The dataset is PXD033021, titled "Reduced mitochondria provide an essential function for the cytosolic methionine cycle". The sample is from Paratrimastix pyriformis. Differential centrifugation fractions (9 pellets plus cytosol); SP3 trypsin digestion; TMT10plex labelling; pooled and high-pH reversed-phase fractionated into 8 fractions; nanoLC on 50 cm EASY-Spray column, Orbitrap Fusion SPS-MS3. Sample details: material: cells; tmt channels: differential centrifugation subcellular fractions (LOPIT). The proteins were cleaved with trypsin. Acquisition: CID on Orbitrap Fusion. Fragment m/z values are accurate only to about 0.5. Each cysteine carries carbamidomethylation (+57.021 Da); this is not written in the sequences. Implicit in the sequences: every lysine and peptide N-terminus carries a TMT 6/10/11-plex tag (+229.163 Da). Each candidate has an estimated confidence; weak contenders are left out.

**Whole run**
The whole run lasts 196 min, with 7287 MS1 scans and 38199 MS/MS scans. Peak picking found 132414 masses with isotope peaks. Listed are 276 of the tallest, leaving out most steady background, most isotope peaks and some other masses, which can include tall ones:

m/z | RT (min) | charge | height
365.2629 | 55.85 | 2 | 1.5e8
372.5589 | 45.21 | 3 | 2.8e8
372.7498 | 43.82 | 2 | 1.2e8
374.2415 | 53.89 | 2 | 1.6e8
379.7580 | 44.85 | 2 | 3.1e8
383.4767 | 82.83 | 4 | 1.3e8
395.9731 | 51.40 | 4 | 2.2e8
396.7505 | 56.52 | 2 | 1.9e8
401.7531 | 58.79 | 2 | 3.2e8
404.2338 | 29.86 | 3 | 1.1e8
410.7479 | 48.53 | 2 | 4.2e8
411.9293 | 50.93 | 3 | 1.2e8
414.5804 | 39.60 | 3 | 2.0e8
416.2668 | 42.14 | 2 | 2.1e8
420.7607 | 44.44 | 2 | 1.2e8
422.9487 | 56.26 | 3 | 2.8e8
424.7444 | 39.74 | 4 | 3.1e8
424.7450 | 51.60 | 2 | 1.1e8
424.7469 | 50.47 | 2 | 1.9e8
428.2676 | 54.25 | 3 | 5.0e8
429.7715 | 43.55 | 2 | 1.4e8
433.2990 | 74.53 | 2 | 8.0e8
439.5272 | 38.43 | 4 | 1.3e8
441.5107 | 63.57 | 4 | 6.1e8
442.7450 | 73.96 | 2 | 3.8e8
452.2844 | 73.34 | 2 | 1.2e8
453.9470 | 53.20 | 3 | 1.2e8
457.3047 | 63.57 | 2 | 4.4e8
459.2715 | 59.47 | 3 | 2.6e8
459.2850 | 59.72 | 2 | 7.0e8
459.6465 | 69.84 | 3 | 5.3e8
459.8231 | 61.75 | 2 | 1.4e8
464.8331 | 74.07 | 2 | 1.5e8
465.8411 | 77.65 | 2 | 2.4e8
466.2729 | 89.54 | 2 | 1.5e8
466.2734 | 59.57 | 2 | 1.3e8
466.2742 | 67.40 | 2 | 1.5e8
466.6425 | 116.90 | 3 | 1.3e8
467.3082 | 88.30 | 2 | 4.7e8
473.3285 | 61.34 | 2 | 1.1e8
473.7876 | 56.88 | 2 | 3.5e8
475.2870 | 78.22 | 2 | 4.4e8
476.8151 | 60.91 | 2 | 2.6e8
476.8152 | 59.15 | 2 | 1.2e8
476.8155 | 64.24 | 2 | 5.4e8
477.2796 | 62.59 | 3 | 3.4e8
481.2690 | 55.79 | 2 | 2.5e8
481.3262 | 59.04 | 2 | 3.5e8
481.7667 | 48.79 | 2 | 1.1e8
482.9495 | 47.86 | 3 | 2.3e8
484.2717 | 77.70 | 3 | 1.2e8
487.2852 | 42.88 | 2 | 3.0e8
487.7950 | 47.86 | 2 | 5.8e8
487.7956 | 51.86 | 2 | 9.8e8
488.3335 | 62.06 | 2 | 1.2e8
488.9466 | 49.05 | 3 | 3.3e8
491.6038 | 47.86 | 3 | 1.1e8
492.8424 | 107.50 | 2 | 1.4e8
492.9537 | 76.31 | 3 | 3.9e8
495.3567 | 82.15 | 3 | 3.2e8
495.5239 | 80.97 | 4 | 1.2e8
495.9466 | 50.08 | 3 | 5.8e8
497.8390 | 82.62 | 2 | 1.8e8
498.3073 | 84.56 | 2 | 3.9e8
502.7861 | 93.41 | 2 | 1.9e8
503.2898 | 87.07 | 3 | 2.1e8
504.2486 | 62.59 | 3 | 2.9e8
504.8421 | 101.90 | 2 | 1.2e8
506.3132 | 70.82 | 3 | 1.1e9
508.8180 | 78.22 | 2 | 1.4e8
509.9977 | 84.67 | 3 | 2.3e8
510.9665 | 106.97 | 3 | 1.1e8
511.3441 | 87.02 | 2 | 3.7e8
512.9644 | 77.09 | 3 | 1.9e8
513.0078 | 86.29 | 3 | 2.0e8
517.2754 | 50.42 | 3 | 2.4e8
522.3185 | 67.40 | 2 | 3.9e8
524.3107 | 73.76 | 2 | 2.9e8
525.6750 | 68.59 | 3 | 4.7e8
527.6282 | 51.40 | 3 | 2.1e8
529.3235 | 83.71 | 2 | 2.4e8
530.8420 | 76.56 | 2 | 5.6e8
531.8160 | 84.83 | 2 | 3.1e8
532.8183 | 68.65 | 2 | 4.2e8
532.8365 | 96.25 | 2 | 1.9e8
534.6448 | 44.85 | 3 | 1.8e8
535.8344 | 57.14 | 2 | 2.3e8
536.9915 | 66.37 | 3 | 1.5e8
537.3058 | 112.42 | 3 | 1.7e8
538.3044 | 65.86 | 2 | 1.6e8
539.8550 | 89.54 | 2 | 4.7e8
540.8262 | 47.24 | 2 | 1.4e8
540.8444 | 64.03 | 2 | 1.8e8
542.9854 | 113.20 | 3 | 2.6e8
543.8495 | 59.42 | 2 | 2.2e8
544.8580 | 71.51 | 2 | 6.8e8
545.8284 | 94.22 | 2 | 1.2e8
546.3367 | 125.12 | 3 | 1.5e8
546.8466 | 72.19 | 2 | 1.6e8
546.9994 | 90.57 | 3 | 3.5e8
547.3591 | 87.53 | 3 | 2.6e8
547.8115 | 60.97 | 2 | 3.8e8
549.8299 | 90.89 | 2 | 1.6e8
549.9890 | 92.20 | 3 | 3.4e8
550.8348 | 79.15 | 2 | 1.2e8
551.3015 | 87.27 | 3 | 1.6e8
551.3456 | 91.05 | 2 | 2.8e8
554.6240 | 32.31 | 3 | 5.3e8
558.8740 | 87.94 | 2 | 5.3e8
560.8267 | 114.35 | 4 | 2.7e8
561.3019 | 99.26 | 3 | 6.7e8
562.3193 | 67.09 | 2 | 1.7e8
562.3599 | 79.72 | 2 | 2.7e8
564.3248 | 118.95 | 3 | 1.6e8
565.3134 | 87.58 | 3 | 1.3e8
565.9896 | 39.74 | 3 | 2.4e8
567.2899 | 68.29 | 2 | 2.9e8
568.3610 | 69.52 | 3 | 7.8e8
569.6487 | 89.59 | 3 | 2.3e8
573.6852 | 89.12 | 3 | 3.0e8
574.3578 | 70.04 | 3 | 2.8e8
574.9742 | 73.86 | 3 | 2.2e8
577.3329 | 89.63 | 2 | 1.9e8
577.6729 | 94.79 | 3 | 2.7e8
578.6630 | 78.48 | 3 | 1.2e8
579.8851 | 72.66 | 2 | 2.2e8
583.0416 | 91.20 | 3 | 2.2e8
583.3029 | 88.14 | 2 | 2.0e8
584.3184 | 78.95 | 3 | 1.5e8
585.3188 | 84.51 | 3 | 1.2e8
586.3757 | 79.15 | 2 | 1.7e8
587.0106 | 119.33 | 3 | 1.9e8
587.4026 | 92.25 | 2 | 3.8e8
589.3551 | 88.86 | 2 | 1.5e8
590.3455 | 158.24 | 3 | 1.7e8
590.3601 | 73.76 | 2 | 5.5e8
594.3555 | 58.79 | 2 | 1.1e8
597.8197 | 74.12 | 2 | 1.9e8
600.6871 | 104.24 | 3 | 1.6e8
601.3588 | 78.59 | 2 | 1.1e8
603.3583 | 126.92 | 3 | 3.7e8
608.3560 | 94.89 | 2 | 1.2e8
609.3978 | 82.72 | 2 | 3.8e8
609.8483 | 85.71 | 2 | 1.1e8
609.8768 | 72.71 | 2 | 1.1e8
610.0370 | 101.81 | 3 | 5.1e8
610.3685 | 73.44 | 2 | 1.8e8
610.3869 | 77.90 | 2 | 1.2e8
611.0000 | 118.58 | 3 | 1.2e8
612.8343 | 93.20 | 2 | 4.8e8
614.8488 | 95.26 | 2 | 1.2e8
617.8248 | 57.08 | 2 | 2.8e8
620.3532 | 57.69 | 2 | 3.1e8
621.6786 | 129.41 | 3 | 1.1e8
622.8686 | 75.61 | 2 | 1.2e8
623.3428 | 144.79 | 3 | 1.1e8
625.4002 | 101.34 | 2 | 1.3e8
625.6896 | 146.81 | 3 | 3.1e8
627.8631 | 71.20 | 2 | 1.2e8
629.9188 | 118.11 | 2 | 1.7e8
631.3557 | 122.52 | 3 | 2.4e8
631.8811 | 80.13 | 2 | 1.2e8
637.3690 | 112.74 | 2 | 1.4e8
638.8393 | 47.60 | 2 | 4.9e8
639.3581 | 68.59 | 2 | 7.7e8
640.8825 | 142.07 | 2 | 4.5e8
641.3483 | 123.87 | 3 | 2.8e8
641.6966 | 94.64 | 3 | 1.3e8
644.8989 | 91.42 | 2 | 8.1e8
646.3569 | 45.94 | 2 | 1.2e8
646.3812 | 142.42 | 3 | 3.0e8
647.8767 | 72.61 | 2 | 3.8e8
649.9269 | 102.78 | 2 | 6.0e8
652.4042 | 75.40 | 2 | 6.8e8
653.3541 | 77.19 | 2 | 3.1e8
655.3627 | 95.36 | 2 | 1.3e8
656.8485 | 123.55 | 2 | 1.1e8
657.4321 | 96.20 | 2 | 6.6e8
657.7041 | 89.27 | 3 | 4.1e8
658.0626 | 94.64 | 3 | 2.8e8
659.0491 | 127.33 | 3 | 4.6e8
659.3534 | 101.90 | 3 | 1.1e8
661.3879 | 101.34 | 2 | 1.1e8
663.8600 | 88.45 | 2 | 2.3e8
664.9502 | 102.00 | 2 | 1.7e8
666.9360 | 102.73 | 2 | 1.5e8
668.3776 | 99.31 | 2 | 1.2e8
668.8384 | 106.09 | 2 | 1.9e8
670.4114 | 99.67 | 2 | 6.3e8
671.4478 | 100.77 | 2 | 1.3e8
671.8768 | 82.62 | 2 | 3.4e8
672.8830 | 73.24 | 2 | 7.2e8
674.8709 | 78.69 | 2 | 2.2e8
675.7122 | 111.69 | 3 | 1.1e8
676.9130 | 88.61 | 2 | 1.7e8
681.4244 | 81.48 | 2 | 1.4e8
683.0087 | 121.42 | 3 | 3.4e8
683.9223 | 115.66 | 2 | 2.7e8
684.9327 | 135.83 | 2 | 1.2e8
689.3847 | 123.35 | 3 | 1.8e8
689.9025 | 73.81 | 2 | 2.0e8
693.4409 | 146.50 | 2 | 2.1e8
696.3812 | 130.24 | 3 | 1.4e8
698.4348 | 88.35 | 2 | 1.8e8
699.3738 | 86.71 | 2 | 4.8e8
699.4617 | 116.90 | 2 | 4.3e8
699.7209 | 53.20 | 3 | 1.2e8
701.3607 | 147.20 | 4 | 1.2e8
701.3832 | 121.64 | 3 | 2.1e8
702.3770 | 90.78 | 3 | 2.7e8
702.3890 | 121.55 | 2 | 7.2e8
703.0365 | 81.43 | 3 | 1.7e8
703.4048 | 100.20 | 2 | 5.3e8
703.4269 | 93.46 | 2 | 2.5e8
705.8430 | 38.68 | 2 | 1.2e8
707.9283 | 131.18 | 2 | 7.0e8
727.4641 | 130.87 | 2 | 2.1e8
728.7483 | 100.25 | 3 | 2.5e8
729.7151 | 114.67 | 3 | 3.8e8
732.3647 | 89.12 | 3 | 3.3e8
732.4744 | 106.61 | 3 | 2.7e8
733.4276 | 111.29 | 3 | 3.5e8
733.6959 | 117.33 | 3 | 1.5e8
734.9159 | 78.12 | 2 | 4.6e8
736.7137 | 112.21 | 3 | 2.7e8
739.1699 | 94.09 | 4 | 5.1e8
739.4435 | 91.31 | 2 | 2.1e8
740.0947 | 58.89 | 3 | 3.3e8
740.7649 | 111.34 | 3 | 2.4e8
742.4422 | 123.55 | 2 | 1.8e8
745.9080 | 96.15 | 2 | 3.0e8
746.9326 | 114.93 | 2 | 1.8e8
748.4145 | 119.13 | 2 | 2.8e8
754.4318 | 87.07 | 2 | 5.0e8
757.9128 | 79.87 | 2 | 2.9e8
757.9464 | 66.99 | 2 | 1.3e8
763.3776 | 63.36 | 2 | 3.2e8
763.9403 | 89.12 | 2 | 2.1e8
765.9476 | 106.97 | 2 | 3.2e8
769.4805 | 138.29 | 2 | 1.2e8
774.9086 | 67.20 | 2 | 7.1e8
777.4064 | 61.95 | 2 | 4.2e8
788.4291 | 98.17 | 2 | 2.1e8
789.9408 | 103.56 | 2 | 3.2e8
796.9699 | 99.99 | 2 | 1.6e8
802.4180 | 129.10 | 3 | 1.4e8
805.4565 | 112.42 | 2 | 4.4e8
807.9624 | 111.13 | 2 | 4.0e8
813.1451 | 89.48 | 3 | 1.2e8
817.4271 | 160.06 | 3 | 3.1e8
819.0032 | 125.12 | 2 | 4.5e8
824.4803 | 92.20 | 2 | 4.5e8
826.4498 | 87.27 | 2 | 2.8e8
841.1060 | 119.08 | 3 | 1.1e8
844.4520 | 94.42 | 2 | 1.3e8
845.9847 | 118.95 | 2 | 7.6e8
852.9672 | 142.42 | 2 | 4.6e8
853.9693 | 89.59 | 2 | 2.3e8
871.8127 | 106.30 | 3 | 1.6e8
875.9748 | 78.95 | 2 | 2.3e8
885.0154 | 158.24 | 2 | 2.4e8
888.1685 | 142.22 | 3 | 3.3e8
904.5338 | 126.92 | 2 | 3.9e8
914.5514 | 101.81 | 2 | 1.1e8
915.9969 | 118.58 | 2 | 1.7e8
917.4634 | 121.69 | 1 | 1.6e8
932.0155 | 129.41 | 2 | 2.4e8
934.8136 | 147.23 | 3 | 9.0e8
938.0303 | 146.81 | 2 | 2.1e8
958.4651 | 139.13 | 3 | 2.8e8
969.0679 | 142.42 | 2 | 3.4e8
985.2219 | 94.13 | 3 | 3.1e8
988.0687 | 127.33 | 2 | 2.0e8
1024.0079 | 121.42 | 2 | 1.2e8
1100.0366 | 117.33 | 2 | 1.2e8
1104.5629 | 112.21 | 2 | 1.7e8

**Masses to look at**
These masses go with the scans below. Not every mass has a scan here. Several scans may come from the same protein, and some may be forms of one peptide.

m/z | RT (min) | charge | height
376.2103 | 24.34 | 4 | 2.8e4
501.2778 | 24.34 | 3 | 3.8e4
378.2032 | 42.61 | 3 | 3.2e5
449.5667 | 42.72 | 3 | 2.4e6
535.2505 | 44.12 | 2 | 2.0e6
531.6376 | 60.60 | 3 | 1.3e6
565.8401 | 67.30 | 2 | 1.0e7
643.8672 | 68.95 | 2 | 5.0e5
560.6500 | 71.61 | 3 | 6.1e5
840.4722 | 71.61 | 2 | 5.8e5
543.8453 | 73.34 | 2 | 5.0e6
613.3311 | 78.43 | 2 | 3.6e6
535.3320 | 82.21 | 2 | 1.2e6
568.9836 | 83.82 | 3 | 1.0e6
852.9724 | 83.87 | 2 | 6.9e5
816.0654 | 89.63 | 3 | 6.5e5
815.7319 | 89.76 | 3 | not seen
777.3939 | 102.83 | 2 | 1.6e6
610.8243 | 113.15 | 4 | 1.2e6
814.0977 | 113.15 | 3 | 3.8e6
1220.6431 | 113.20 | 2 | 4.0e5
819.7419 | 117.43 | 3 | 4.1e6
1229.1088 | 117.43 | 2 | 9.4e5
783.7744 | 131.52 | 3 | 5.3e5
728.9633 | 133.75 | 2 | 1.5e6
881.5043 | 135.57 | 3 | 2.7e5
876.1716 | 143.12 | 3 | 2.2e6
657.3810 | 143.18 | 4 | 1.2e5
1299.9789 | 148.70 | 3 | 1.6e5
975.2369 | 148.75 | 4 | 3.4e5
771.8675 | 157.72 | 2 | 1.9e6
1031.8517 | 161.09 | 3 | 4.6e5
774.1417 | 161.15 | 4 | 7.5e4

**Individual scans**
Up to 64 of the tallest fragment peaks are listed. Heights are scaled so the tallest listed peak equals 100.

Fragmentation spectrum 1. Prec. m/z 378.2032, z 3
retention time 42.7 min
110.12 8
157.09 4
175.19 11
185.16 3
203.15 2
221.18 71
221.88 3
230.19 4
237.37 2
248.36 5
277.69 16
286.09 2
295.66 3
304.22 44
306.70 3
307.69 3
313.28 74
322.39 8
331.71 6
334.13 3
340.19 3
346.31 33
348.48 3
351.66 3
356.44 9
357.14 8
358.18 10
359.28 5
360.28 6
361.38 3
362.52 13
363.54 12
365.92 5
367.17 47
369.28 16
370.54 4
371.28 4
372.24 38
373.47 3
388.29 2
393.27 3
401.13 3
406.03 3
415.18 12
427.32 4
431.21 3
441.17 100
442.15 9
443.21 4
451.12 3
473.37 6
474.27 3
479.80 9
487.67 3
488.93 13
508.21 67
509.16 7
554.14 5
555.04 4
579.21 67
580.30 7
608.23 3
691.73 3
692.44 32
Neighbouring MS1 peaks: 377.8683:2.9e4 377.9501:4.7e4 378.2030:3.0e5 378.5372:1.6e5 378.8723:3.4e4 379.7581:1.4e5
Peak annotations:
mz,ion
175.19,y1
304.22,y2
441.17,y3
221.18,y3²⁺
277.69,y4²⁺
313.28,y5²⁺
393.27,b1
508.21,b2
579.21,b3
692.44,b4
415.18,b5²⁺
479.80,b6²⁺
372.24,parent-H2O³⁺
110.12,Imm-H
442.15,y3 iso1
509.16,b2 iso1
580.30,b3 iso1
Suggested sequence: YDALHER, firm, 99%

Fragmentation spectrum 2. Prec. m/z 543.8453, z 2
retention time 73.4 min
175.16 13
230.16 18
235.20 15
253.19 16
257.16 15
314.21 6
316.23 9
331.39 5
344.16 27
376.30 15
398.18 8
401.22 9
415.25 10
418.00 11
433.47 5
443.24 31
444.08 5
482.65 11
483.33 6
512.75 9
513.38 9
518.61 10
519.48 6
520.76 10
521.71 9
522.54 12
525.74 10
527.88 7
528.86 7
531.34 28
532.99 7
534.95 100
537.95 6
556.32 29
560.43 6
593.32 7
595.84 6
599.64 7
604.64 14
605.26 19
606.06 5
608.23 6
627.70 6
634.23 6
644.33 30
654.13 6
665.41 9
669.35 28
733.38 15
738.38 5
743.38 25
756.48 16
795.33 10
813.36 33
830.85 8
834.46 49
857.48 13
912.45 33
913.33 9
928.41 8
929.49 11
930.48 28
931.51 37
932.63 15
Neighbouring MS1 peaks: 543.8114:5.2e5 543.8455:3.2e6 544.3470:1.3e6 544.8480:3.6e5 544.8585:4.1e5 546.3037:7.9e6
Peak annotations:
mz,ion
175.16,y1
531.34,y5
644.33,y6
743.38,y7
344.16,b1
443.24,b2
556.32,b3
669.35,b4
756.48,b5
813.36,b6
912.45,b7
738.38,b5-H2O
316.23,a1
415.25,a2
257.16,y2-NH3 or y5-H2O²⁺
534.95,parent-H2O²⁺
444.08,b2 iso1
913.33,b7 iso1
Suggested sequence: NVILSGVR, firm, 99%

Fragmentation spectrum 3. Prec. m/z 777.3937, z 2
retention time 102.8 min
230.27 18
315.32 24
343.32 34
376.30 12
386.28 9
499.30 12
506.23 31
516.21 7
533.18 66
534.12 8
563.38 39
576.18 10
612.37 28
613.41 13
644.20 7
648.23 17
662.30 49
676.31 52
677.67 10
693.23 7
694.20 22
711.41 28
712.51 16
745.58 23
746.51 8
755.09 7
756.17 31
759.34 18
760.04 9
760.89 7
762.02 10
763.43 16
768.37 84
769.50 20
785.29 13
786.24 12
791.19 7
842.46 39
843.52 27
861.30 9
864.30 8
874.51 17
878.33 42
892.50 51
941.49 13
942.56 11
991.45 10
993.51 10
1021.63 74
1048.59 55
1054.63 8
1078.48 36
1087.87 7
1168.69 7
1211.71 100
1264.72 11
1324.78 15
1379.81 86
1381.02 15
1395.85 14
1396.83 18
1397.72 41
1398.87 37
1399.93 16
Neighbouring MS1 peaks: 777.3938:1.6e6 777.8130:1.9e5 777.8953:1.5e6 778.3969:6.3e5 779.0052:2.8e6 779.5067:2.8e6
Peak annotations:
mz,ion
533.18,y4
662.30,y5
791.19,y6
878.33,y7
991.45,y8
1048.59,y9
1211.71,y10
343.32,b1
506.23,b2
563.38,b3
676.31,b4
763.43,b5
892.50,b6
1021.63,b7
1078.48,b8
1264.72,b9
1379.81,b10
516.21,y4-NH3
644.20,y5-H2O
861.30,y7-NH3
745.58,b5-H2O
874.51,b6-H2O
315.32,a1
993.51,a7
768.37,parent-H2O²⁺
534.12,y4 iso1
746.51,b5-H2O iso1
Suggested sequence: LYGISEEGWDR, firm, 99%

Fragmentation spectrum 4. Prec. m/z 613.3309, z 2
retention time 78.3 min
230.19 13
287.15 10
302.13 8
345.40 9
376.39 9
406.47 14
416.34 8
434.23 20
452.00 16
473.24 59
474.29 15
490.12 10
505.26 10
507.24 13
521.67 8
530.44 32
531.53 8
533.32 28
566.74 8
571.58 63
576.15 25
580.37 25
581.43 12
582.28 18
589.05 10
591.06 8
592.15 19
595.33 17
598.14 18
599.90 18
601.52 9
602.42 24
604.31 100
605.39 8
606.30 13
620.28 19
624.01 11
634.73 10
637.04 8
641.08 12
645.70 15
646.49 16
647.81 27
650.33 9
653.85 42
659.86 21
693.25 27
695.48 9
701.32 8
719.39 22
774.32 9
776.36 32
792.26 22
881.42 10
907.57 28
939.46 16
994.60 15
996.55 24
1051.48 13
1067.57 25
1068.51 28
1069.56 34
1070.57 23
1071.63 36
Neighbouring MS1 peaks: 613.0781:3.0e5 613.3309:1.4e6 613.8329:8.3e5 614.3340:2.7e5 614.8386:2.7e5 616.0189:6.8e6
Peak annotations:
mz,ion
507.24,y5
606.30,y6
693.25,y7
792.26,y8
939.46,y9
287.15,b1
434.23,b2
533.32,b3
620.28,b4
719.39,b5
776.36,b6
907.57,b7
994.60,b8
1051.48,b9
302.13,y3-NH3
490.12,y5-NH3
774.32,y8-H2O
416.34,b2-H2O
701.32,b5-H2O
505.26,a3
604.31,parent-H2O²⁺
Suggested sequence: GFVSVGMSGR, firm, 99%

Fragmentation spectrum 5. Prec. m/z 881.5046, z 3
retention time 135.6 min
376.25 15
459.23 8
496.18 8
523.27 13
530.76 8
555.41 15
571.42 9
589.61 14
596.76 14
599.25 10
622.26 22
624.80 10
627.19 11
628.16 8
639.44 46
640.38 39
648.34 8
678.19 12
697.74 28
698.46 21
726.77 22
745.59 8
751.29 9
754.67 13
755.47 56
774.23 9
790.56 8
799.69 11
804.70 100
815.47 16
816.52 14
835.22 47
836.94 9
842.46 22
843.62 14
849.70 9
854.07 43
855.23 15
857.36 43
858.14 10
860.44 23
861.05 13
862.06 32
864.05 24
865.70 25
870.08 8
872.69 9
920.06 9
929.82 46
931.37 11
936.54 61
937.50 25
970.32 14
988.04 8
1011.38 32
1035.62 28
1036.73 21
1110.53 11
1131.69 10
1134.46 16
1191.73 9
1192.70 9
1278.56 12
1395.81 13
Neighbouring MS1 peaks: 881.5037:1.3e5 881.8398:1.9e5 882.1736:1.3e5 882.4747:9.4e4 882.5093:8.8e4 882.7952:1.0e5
Peak annotations:
mz,ion
376.25,y1
523.27,y2
622.26,y3
751.29,y4
936.54,y6
1035.62,y7
1191.73,y9
624.80,y10²⁺
755.47,b6
842.46,b7
599.25,b11²⁺
648.34,b12²⁺
726.77,b14²⁺
804.70,b16²⁺
854.07,b17²⁺
1011.38,b20²⁺
639.44,b12-H2O²⁺
1134.46,y8 or b22²⁺
843.62,b7 iso1
937.50,y6 iso1
1036.73,y7 iso1
Suggested sequence: VAAGNLSPVASVVGGVVGQEVM(+15.99)K, firm, 99%

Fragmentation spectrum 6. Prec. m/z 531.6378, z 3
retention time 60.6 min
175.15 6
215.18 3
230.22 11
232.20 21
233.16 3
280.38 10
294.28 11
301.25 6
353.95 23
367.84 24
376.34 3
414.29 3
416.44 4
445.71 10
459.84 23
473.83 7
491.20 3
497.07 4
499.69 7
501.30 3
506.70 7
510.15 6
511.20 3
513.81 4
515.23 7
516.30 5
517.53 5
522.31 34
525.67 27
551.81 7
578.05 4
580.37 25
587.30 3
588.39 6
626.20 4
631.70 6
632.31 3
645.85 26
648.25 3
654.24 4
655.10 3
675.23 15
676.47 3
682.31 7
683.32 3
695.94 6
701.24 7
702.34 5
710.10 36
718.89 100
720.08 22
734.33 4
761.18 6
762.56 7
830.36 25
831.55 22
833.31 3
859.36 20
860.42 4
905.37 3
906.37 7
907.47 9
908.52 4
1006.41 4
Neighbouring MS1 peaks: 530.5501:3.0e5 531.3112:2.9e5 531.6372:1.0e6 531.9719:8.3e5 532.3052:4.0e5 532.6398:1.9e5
Peak annotations:
mz,ion
175.15,y1
491.20,y4
675.23,y6
859.36,y8
1006.41,y9
587.30,b1
294.28,b1²⁺
734.33,b2
367.84,b2²⁺
459.84,b4²⁺
551.81,b6²⁺
580.37,b7²⁺
645.85,b8²⁺
710.10,b9²⁺
525.67,parent-H2O³⁺
860.42,y8 iso1
Suggested sequence: KFPSPSGMQR, firm, 99%

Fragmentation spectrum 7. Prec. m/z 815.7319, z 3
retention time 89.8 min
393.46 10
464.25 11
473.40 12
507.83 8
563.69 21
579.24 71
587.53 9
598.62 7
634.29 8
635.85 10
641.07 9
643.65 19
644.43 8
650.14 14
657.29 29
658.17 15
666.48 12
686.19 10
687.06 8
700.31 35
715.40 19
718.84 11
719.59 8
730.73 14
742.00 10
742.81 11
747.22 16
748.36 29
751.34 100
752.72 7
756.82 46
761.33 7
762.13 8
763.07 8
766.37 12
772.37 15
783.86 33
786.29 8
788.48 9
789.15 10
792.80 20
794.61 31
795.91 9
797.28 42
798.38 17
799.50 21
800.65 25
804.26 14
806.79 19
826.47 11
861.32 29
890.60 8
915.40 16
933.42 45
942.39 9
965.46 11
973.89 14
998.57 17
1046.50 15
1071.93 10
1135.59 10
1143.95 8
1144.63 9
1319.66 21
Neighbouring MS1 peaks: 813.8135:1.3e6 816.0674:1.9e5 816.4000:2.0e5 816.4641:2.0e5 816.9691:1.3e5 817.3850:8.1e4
Peak annotations:
mz,ion
473.40,y4
747.22,y6
933.42,y7
1046.50,y8
1319.66,y10
792.80,y12²⁺
861.32,b7
998.57,b8
563.69,b9²⁺
643.65,b10²⁺
700.31,b11²⁺
756.82,b12²⁺
915.40,y7-H2O
Suggested sequence: GAGMTVDHQCLLWCNQAVR, firm, 99%

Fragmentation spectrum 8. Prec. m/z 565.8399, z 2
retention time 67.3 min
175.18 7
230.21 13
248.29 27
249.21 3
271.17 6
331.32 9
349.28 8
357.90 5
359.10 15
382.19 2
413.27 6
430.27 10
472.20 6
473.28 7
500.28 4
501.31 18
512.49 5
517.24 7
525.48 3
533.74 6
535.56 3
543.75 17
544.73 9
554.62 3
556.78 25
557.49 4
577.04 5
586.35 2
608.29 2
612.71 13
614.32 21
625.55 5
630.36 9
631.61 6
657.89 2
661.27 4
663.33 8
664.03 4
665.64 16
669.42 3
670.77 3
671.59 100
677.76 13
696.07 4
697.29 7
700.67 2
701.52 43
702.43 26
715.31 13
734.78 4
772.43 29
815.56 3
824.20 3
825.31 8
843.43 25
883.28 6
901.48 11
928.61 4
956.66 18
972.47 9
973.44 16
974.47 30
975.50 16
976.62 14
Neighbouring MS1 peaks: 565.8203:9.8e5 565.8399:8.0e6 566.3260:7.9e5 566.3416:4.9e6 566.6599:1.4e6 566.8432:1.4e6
Peak annotations:
mz,ion
175.18,y1
517.24,y4
630.36,y5
701.52,y6
772.43,y7
359.10,b1
430.27,b2
501.31,b3
614.32,b4
715.31,b5
843.43,b6
956.66,b7
271.17,y2-NH3
500.28,y4-NH3
697.29,b5-H2O
825.31,b6-H2O
331.32,a1
473.28,a3
586.35,a4
556.78,parent-H2O²⁺
Suggested sequence: EAALTQLR, firm, 98%

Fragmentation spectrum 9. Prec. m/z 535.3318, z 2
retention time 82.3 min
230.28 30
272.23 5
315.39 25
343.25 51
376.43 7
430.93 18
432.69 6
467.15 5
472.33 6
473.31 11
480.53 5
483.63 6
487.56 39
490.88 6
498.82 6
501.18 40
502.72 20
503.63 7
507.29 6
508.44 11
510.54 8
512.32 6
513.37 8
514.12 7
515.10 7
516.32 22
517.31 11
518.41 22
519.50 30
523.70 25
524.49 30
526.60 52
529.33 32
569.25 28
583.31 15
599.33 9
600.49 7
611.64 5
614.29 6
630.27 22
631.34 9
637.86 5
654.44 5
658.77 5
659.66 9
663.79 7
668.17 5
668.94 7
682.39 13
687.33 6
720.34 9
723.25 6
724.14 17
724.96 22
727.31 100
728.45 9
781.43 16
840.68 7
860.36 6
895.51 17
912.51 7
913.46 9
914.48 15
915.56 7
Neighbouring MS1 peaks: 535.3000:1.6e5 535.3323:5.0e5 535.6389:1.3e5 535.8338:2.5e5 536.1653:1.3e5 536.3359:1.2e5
Peak annotations:
mz,ion
501.18,y4
630.27,y5
727.31,y6
343.25,b1
569.25,b3
682.39,b4
781.43,b5
895.51,b6
526.60,parent-H2O²⁺
631.34,y5 iso1
728.45,y6 iso1
Suggested sequence: LPEIVNR, firm, 99%

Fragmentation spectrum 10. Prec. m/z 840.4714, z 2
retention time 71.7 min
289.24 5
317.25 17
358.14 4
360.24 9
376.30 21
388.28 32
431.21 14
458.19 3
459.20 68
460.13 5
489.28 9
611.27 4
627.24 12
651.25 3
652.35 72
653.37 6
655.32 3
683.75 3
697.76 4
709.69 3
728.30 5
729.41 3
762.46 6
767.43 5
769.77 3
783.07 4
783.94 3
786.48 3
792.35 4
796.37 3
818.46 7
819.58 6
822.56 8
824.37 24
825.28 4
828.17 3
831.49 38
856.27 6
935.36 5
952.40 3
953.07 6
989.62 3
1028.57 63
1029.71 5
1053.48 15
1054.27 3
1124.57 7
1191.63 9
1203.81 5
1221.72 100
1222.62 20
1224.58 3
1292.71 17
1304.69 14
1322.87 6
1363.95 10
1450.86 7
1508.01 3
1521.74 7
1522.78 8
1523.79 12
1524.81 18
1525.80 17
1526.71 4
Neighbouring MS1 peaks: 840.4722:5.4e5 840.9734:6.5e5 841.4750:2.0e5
Peak annotations:
mz,ion
376.30,y1
489.28,y2
652.35,y3
767.43,y4
824.37,y5
952.40,y6
1053.48,y7
1124.57,y8
1221.72,y9
611.27,y9²⁺
1292.71,y10
1363.95,y11
317.25,b1
388.28,b2
459.20,b3
627.24,b5
728.30,b6
1028.57,b9
1191.63,b10
1304.69,b11
1203.81,y9-H2O
289.24,a1
360.24,a2
431.21,a3
831.49,parent-H2O²⁺
460.13,b3 iso1
653.37,y3 iso1
729.41,b6 iso1
825.28,y5 iso1
1029.71,b9 iso1
1222.62,y9 iso1
Suggested sequence: SAAPATQGDYLK, firm, 99%

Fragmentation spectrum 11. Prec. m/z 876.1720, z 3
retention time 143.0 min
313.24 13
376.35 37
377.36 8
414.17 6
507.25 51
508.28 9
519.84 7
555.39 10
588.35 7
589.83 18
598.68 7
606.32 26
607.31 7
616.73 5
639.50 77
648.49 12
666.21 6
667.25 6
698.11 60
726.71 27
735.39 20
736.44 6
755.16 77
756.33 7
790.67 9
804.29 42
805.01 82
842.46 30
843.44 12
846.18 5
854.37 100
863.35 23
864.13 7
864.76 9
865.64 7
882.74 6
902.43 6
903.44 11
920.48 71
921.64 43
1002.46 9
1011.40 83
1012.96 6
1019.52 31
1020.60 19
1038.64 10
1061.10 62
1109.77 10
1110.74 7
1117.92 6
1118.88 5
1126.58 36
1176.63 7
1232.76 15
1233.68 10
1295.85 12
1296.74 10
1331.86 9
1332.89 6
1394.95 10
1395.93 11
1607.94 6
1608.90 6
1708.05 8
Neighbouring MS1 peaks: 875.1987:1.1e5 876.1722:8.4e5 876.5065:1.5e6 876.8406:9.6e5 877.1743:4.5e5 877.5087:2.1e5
Against scan 5, this peptide measures about 16.00 Da lighter. Shared peaks include that scan's b7, b12²⁺, b14²⁺, b16²⁺, b17²⁺, b20²⁺ and y1. Moved by the same mass: scan 5's y2 to 507.25, y3 to 606.32, y4 to 735.39, y6 to 920.48, y7 to 1019.52.
Peak annotations:
mz,ion
376.35,y1
507.25,y2
606.32,y3
735.39,y4
863.35,y5
920.48,y6
1019.52,y7
1232.76,y10
616.73,y10²⁺
1331.86,y11
666.21,y11²⁺
842.46,b7
1038.64,b9
519.84,b9²⁺
555.39,b10²⁺
598.68,b11²⁺
1295.85,b12
648.49,b12²⁺
698.11,b13²⁺
726.71,b14²⁺
755.16,b15²⁺
1607.94,b16
804.29,b16²⁺
854.37,b17²⁺
882.74,b18²⁺
1011.40,b20²⁺
1061.10,b21²⁺
1126.58,b22²⁺
902.43,y6-H2O
903.44,y6-NH3
589.83,b11-H2O²⁺
639.50,b12-H2O²⁺
377.36,y1 iso1
508.28,y2 iso1
607.31,y3 iso1
736.44,y4 iso1
843.44,b7 iso1
921.64,y6 iso1
1233.68,y10 iso1
1296.74,b12 iso1
1332.89,y11 iso1
1608.90,b16 iso1
Suggested sequence: VAAGNLSPVASVVGGVVGQEVMK, firm, 99%

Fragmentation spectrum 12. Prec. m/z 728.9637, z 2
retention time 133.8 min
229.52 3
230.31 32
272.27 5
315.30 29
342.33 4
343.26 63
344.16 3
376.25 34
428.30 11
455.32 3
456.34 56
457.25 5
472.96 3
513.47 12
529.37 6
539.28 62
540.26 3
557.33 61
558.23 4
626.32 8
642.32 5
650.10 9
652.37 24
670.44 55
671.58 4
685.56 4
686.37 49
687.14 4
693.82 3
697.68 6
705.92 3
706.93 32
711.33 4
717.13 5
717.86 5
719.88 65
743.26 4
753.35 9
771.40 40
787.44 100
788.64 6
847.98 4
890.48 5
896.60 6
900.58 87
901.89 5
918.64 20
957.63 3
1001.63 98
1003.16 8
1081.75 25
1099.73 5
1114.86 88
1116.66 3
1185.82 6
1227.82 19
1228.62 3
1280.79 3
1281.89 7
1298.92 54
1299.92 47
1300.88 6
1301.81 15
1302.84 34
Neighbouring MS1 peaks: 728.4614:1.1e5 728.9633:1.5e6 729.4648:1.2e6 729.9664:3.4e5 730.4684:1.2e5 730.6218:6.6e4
Peak annotations:
mz,ion
376.25,y1
539.28,y2
686.37,y3
787.44,y4
900.58,y5
1001.63,y6
1114.86,y7
343.26,b1
456.34,b2
557.33,b3
670.44,b4
771.40,b5
918.64,b6
1081.75,b7
652.37,b4-H2O
315.30,a1
428.30,a2
529.37,a3
719.88,parent-H2O²⁺
457.25,b2 iso1
540.26,y2 iso1
558.23,b3 iso1
671.58,b4 iso1
Suggested sequence: LLTLTFYK, firm, 99%

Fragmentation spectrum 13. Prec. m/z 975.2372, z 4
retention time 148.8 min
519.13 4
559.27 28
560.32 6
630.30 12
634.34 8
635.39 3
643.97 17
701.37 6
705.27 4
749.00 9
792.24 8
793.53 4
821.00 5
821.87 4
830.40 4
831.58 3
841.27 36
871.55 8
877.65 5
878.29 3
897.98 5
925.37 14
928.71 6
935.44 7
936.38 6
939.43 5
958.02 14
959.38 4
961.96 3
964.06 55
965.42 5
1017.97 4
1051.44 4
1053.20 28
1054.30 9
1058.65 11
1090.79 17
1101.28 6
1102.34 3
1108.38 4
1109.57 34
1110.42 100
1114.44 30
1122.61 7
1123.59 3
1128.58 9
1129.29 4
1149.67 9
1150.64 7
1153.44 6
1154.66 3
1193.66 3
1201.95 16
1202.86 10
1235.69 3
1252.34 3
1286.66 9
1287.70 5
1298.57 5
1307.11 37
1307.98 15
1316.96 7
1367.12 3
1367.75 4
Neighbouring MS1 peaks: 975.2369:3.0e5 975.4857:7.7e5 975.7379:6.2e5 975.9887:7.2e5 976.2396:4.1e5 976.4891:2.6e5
Peak annotations:
mz,ion
559.27,y5
630.30,y6
701.37,y7
830.40,y8
959.38,y9
1286.66,y12
643.97,y12²⁺
749.00,y14²⁺
841.27,y16²⁺
1053.20,b15²⁺
1201.95,b18²⁺
1307.11,b20²⁺
1109.57,y21²⁺ or b16²⁺
560.32,y5 iso1
1287.70,y12 iso1
Suggested sequence: YMPLQQWLYLDHSEALPSPLPTEEEAAPEGTR, good, 90%

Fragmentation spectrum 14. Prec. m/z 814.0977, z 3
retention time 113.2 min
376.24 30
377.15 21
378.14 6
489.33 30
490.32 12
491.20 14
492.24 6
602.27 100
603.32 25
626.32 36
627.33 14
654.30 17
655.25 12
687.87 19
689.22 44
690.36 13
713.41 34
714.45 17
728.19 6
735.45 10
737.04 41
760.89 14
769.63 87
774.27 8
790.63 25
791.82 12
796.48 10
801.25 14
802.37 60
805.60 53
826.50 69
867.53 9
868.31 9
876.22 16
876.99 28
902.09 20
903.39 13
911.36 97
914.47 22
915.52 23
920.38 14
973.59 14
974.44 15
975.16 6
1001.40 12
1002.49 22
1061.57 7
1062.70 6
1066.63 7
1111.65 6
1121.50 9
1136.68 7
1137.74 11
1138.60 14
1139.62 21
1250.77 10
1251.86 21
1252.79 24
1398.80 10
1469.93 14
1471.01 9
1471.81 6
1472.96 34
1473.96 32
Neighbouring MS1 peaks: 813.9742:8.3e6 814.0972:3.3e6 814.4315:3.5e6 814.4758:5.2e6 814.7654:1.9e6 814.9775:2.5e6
Peak annotations:
mz,ion
376.24,y1
602.27,y3
689.22,y4
903.39,y6
1066.63,y7
1061.57,b7
687.87,b10²⁺
769.63,b11²⁺
876.22,b13²⁺
920.38,b14²⁺
801.25,b5-H2O
914.47,b6-H2O
867.53,b13-H2O²⁺
802.37,b5-NH3 or y12-H2O²⁺
603.32,y3 iso1
Suggested sequence: FQQDALEANQYLTSPEK, firm, 99%

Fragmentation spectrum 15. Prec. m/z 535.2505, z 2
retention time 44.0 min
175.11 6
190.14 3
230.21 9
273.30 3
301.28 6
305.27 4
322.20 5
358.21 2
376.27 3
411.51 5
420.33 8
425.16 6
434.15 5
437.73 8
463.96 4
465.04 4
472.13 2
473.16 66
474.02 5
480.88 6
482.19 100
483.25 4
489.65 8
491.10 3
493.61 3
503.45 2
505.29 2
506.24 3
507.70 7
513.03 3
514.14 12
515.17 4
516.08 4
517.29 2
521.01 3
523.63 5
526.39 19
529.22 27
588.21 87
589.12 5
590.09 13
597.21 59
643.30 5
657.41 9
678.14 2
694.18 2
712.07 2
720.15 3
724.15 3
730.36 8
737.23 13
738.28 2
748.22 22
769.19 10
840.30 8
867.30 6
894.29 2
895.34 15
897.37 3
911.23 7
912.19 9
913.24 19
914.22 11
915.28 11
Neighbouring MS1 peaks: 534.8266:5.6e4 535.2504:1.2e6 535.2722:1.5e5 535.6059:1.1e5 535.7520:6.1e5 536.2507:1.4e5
Peak annotations:
mz,ion
175.11,y1
322.20,y2
482.19,y3
597.21,y4
769.19,y6
301.28,b1
358.21,b2
473.16,b3
588.21,b4
748.22,b5
895.34,b6
694.18,y5-H2O
867.30,a6
526.39,parent-H2O²⁺
474.02,b3 iso1
483.25,y3 iso1
589.12,b4 iso1
Suggested sequence: AGDDCFR, firm, 99%

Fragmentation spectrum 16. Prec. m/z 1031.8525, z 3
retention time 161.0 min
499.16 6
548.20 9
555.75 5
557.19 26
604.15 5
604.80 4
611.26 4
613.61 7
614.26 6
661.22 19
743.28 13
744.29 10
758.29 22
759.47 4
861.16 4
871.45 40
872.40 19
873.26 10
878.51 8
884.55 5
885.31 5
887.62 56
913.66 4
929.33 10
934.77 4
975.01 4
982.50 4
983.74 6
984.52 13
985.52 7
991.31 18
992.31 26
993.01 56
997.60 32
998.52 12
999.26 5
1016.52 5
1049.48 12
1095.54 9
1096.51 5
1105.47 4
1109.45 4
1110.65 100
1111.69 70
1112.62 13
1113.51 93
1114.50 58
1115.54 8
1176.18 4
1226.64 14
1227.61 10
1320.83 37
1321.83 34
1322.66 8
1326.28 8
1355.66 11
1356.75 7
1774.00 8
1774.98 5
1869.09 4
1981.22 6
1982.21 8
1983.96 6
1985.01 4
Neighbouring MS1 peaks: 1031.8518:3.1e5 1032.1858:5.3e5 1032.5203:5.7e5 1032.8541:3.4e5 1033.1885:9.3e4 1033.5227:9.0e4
Peak annotations:
mz,ion
872.40,y8
929.33,y9
1016.52,y10
1113.51,y11
557.19,y11²⁺
1226.64,y12
1355.66,y13
1774.00,y17
887.62,y17²⁺
1983.96,y19
992.31,y19²⁺
1049.48,y20²⁺
1105.47,y21²⁺
884.55,b5
997.60,b6
1110.65,b7
1320.83,b9
934.77,b14²⁺
1981.22,b15
991.31,b15²⁺
1176.18,b19²⁺
1095.54,y11-H2O
878.51,y17-H2O²⁺
861.16,b13-H2O²⁺
873.26,y8 iso1
998.52,b6 iso1
1114.50,y11 iso1
1227.61,y12 iso1
1321.83,b9 iso1
1356.75,y13 iso1
1774.98,y17 iso1
1982.21,b15 iso1
1985.01,y19 iso1
Suggested sequence: NFYETLLPLPSSFELPSGEGNQDGPR, good, 90%

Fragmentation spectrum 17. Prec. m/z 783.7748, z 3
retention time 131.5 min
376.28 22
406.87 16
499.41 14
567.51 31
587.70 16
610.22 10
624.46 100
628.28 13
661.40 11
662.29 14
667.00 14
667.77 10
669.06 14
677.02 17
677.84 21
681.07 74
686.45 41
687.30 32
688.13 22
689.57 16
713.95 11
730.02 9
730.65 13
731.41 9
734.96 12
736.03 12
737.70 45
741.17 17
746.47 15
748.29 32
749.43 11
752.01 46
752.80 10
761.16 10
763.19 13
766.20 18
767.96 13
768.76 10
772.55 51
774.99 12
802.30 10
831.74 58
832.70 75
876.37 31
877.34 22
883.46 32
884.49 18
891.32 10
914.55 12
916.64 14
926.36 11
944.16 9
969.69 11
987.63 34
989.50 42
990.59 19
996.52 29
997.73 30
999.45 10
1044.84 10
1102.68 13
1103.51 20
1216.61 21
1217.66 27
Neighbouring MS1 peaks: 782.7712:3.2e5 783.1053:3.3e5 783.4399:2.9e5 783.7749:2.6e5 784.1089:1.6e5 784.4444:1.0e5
Peak annotations:
mz,ion
748.29,y6
876.37,y7
989.50,y8
1102.68,y9
1216.61,y10
677.84,y11²⁺
628.28,b4
883.46,b7
996.52,b8
567.51,b9²⁺
624.46,b10²⁺
681.07,b11²⁺
737.70,b12²⁺
916.64,b15²⁺
1044.84,b17²⁺
749.43,y6 iso1
877.34,y7 iso1
884.49,b7 iso1
990.59,y8 iso1
Suggested sequence: VLGEIAALHNILQTEQQSR, firm, 99%

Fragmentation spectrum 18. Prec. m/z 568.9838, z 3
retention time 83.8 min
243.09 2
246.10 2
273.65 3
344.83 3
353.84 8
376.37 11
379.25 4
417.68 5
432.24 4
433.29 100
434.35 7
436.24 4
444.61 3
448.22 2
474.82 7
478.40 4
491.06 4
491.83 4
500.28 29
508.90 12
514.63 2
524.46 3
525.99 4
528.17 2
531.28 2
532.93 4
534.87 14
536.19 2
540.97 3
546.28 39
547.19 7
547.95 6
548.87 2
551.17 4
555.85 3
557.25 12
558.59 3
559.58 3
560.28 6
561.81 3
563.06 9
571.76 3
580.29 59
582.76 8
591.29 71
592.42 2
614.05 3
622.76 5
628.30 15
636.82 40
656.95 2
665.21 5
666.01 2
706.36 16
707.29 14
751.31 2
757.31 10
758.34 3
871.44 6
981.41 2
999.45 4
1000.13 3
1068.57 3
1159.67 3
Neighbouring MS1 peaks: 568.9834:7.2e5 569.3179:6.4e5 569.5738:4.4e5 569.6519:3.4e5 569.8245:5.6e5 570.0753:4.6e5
Peak annotations:
mz,ion
376.37,y1
433.29,y2
546.28,y3
273.65,y3²⁺
706.36,y4
417.68,y5²⁺
474.82,y6²⁺
557.25,b3
628.30,b4
757.31,b5
379.25,b5²⁺
871.44,b6
436.24,b6²⁺
999.45,b7
500.28,b7²⁺
580.29,b8²⁺
636.82,b9²⁺
563.06,parent-H2O³⁺
434.35,y2 iso1
547.19,y3 iso1
758.34,b5 iso1
Suggested sequence: VLDAENQCIGK, firm, 99%

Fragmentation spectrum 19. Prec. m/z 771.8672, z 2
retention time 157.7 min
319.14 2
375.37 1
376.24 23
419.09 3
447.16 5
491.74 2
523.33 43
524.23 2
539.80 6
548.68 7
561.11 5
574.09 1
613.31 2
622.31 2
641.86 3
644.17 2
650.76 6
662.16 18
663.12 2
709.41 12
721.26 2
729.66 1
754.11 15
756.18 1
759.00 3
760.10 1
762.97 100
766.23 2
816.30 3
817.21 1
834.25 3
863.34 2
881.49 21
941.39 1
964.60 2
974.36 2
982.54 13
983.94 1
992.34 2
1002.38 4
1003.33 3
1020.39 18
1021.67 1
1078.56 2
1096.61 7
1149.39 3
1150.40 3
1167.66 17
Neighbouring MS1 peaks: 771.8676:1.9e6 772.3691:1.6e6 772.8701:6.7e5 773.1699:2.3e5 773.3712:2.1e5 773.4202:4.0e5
Peak annotations: nothing assigned
Suggested sequence: unknown

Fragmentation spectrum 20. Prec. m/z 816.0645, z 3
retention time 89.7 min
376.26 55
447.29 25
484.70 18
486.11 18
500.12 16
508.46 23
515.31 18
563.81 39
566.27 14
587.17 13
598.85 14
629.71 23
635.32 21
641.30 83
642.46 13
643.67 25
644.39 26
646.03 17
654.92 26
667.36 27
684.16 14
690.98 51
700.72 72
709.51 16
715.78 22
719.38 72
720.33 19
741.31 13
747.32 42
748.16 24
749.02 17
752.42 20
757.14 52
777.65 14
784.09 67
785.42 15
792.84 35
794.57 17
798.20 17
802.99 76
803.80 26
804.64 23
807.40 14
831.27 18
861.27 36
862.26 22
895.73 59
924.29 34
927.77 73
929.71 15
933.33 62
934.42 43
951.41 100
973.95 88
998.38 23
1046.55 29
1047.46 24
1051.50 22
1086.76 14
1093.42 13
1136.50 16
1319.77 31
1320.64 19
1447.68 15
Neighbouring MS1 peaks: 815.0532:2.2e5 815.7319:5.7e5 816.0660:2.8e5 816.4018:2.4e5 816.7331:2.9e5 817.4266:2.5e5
Peak annotations:
mz,ion
587.17,y5
747.32,y6
933.33,y7
1046.55,y8
1319.77,y10
1447.68,y11
792.84,y12²⁺
861.27,b7
998.38,b8
563.81,b9²⁺
643.67,b10²⁺
700.72,b11²⁺
757.14,b12²⁺
1086.76,b17²⁺
1136.50,b18²⁺
748.16,y6 iso1
862.26,b7 iso1
934.42,y7 iso1
1047.46,y8 iso1
1320.64,y10 iso1
Suggested sequence: GAGMTVDHQCLLWCNQAVR isolated at M+1, firm, 98%

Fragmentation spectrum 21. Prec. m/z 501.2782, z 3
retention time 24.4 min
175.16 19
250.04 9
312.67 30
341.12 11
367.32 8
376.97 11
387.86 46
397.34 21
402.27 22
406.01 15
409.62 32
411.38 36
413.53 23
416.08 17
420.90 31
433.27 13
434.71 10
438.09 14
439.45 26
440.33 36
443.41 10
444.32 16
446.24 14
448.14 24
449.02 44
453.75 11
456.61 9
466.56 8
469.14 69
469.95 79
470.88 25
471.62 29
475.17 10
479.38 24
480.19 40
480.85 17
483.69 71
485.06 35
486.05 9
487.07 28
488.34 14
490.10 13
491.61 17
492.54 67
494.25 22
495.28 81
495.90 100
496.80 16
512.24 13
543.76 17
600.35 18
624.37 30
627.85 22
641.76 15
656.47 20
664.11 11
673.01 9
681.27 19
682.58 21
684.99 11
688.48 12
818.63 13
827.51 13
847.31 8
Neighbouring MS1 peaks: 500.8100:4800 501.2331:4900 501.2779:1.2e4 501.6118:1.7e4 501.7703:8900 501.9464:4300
Peak annotations:
mz,ion
175.16,y1
416.08,y3
624.37,y5
312.67,y5²⁺
681.27,y6
341.12,y6²⁺
818.63,y7
409.62,y7²⁺
402.27,b2
411.38,b6²⁺
543.76,b9²⁺
600.35,b10²⁺
495.28,parent-H2O³⁺
Suggested sequence: TAPQGHGHAIQR, firm, 99%

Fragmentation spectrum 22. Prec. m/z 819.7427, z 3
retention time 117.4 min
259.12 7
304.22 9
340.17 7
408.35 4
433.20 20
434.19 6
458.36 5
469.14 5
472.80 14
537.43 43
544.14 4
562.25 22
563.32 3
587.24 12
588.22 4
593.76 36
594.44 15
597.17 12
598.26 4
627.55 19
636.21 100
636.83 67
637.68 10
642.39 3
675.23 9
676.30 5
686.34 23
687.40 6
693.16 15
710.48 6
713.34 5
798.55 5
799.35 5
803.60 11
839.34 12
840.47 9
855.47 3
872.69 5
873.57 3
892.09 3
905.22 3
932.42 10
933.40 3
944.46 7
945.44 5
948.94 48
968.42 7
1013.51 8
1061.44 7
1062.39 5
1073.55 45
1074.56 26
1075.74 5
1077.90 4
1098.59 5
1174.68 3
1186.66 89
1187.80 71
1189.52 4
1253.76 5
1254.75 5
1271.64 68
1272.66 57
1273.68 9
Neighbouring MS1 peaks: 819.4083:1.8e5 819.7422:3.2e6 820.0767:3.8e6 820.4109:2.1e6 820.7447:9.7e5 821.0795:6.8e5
Peak annotations:
mz,ion
304.22,y2
433.20,y3
562.25,y4
675.23,y5
932.42,y7
1061.44,y8
1174.68,y9
1271.64,y10
636.21,y10²⁺
693.16,y11²⁺
458.36,b2
587.24,b3
686.34,b4
944.46,b6
472.80,b6²⁺
1073.55,b7
537.43,b7²⁺
1186.66,b8
642.39,b9²⁺
892.09,b13²⁺
948.94,b14²⁺
627.55,y10-H2O²⁺
434.19,y3 iso1
563.32,y4 iso1
588.22,b3 iso1
676.30,y5 iso1
687.40,b4 iso1
933.40,y7 iso1
945.44,b6 iso1
1062.39,y8 iso1
1074.56,b7 iso1
1187.80,b8 iso1
1272.66,y10 iso1
Suggested sequence: EVEVEEEIPIEEQIEEER, firm, 99%

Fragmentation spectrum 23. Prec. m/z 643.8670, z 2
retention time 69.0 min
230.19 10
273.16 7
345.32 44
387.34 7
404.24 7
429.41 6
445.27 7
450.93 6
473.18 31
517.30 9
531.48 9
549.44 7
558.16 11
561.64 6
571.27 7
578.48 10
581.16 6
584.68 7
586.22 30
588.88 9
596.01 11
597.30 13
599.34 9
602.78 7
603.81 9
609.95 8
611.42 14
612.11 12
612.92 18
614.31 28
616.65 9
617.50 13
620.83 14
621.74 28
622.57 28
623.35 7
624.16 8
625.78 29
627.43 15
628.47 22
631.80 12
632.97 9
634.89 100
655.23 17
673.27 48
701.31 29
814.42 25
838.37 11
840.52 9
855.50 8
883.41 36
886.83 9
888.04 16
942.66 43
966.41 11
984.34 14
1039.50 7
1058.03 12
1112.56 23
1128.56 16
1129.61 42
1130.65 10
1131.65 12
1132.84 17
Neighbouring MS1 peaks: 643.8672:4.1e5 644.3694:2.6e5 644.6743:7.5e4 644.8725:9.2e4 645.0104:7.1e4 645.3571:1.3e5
Peak annotations:
mz,ion
404.24,y3
517.30,y4
614.31,y5
701.31,y6
814.42,y7
942.66,y8
345.32,b1
473.18,b2
586.22,b3
673.27,b4
883.41,b6
984.34,b7
1112.56,b8
597.30,y5-NH3
655.23,b4-H2O
966.41,b7-H2O
445.27,a2
634.89,parent-H2O²⁺
Suggested sequence: DQLSPLTQR, firm, 99%

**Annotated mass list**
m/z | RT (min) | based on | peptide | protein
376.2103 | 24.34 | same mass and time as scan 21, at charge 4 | TAPQGHGHAIQR | Hydrolase (A0ABQ8UVR1)
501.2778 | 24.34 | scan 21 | TAPQGHGHAIQR | Hydrolase (A0ABQ8UVR1)
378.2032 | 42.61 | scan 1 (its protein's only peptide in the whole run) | YDALHER | Sugar O-acetyltransferase (A0ABQ8URL5) (rests on one peptide)
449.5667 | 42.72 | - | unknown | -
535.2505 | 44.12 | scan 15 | AGDDCFR | Ubiquitin-activating enzyme E1 1 (A0ABQ8UDI7)
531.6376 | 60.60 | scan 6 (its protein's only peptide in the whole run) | KFPSPSGMQR | Uncharacterized protein (A0ABQ8UE69) (rests on one peptide)
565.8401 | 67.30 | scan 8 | EAALTQLR | Ubiquitin-activating enzyme E1 1 (A0ABQ8UDI7)
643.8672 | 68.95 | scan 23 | DQLSPLTQR | Ubiquitin-activating enzyme E1 1 (A0ABQ8UDI7)
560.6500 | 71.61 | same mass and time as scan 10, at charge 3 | SAAPATQGDYLK | Ubiquitin-activating enzyme E1 1 (A0ABQ8UDI7)
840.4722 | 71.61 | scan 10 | SAAPATQGDYLK | Ubiquitin-activating enzyme E1 1 (A0ABQ8UDI7)
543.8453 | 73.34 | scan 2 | NVILSGVR | Ubiquitin-activating enzyme E1 1 (A0ABQ8UDI7)
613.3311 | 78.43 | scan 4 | GFVSVGMSGR | Translation machinery-associated protein 46 (A0ABQ8UT89)
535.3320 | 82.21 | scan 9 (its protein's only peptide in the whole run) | LPEIVNR | Hydroxylamine reductase (A0ABQ8UW65) (rests on one peptide)
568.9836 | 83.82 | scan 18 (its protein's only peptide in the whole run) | VLDAENQCIGK | Stress protein (A0ABQ8UZP3) (rests on one peptide)
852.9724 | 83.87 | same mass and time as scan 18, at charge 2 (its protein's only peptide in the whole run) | VLDAENQCIGK | Stress protein (A0ABQ8UZP3) (rests on one peptide)
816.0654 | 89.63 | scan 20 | GAGMTVDHQCLLWCNQAVR isolated at M+1 | Hydrolase (A0ABQ8UVR1)
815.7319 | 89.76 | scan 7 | GAGMTVDHQCLLWCNQAVR | Hydrolase (A0ABQ8UVR1)
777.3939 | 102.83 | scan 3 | LYGISEEGWDR | Ubiquitin-activating enzyme E1 1 (A0ABQ8UDI7)
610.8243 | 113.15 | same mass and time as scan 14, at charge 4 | FQQDALEANQYLTSPEK | Ubiquitin-activating enzyme E1 1 (A0ABQ8UDI7)
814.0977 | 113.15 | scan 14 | FQQDALEANQYLTSPEK | Ubiquitin-activating enzyme E1 1 (A0ABQ8UDI7)
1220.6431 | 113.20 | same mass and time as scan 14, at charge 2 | FQQDALEANQYLTSPEK | Ubiquitin-activating enzyme E1 1 (A0ABQ8UDI7)
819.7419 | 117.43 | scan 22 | EVEVEEEIPIEEQIEEER | Translation machinery-associated protein 46 (A0ABQ8UT89)
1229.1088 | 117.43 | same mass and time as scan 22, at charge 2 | EVEVEEEIPIEEQIEEER | Translation machinery-associated protein 46 (A0ABQ8UT89)
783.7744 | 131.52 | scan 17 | VLGEIAALHNILQTEQQSR | Ubiquitin-activating enzyme E1 1 (A0ABQ8UDI7)
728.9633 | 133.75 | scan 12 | LLTLTFYK | N-acetylglucosamine-1-phosphotransferase subunits alpha/beta (A0ABQ8UGE0)
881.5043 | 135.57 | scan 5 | VAAGNLSPVASVVGGVVGQEVM(+15.99)K | Ubiquitin-activating enzyme E1 1 (A0ABQ8UDI7)
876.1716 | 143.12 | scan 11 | VAAGNLSPVASVVGGVVGQEVMK | Ubiquitin-activating enzyme E1 1 (A0ABQ8UDI7)
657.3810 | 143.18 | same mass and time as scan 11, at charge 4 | VAAGNLSPVASVVGGVVGQEVMK | Ubiquitin-activating enzyme E1 1 (A0ABQ8UDI7)
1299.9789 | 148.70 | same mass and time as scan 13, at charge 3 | YMPLQQWLYLDHSEALPSPLPTEEEAAPEGTR | Ubiquitin-activating enzyme E1 1 (A0ABQ8UDI7)
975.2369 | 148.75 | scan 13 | YMPLQQWLYLDHSEALPSPLPTEEEAAPEGTR | Ubiquitin-activating enzyme E1 1 (A0ABQ8UDI7)
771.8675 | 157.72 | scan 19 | unknown | -
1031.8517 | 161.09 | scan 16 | NFYETLLPLPSSFELPSGEGNQDGPR | N-acetylglucosamine-1-phosphotransferase subunits alpha/beta (A0ABQ8UGE0)
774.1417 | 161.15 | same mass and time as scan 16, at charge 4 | NFYETLLPLPSSFELPSGEGNQDGPR | N-acetylglucosamine-1-phosphotransferase subunits alpha/beta (A0ABQ8UGE0)

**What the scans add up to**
- Scans 2, 3, 5, 8, 10, 11, 13, 14, 15, 17 and 23: 10 peptides of Ubiquitin-activating enzyme E1 1 (PAPYR_7259, A0ABQ8UDI7). These scans cover residues 8-19, 56-63, 446-468, 474-505, 728-744, 847-857, 1141-1149, 1298-1304, 1317-1324 and 1345-1363 of its 1390 residues.
- Scans 4 and 22: 2 peptides of Translation machinery-associated protein 46 (PAPYR_2783, A0ABQ8UT89). These scans cover residues 221-238 and 283-292 of its 359 residues.
- Scans 7, 20 and 21: 2 peptides of Hydrolase (PAPYR_455, A0ABQ8UVR1). These scans cover residues 281-299 and 1029-1040 of its 1192 residues.
- Scans 12 and 16: 2 peptides of N-acetylglucosamine-1-phosphotransferase subunits alpha/beta (PAPYR_7031, A0ABQ8UGE0). These scans cover residues 424-431 and 1015-1040 of its 1119 residues.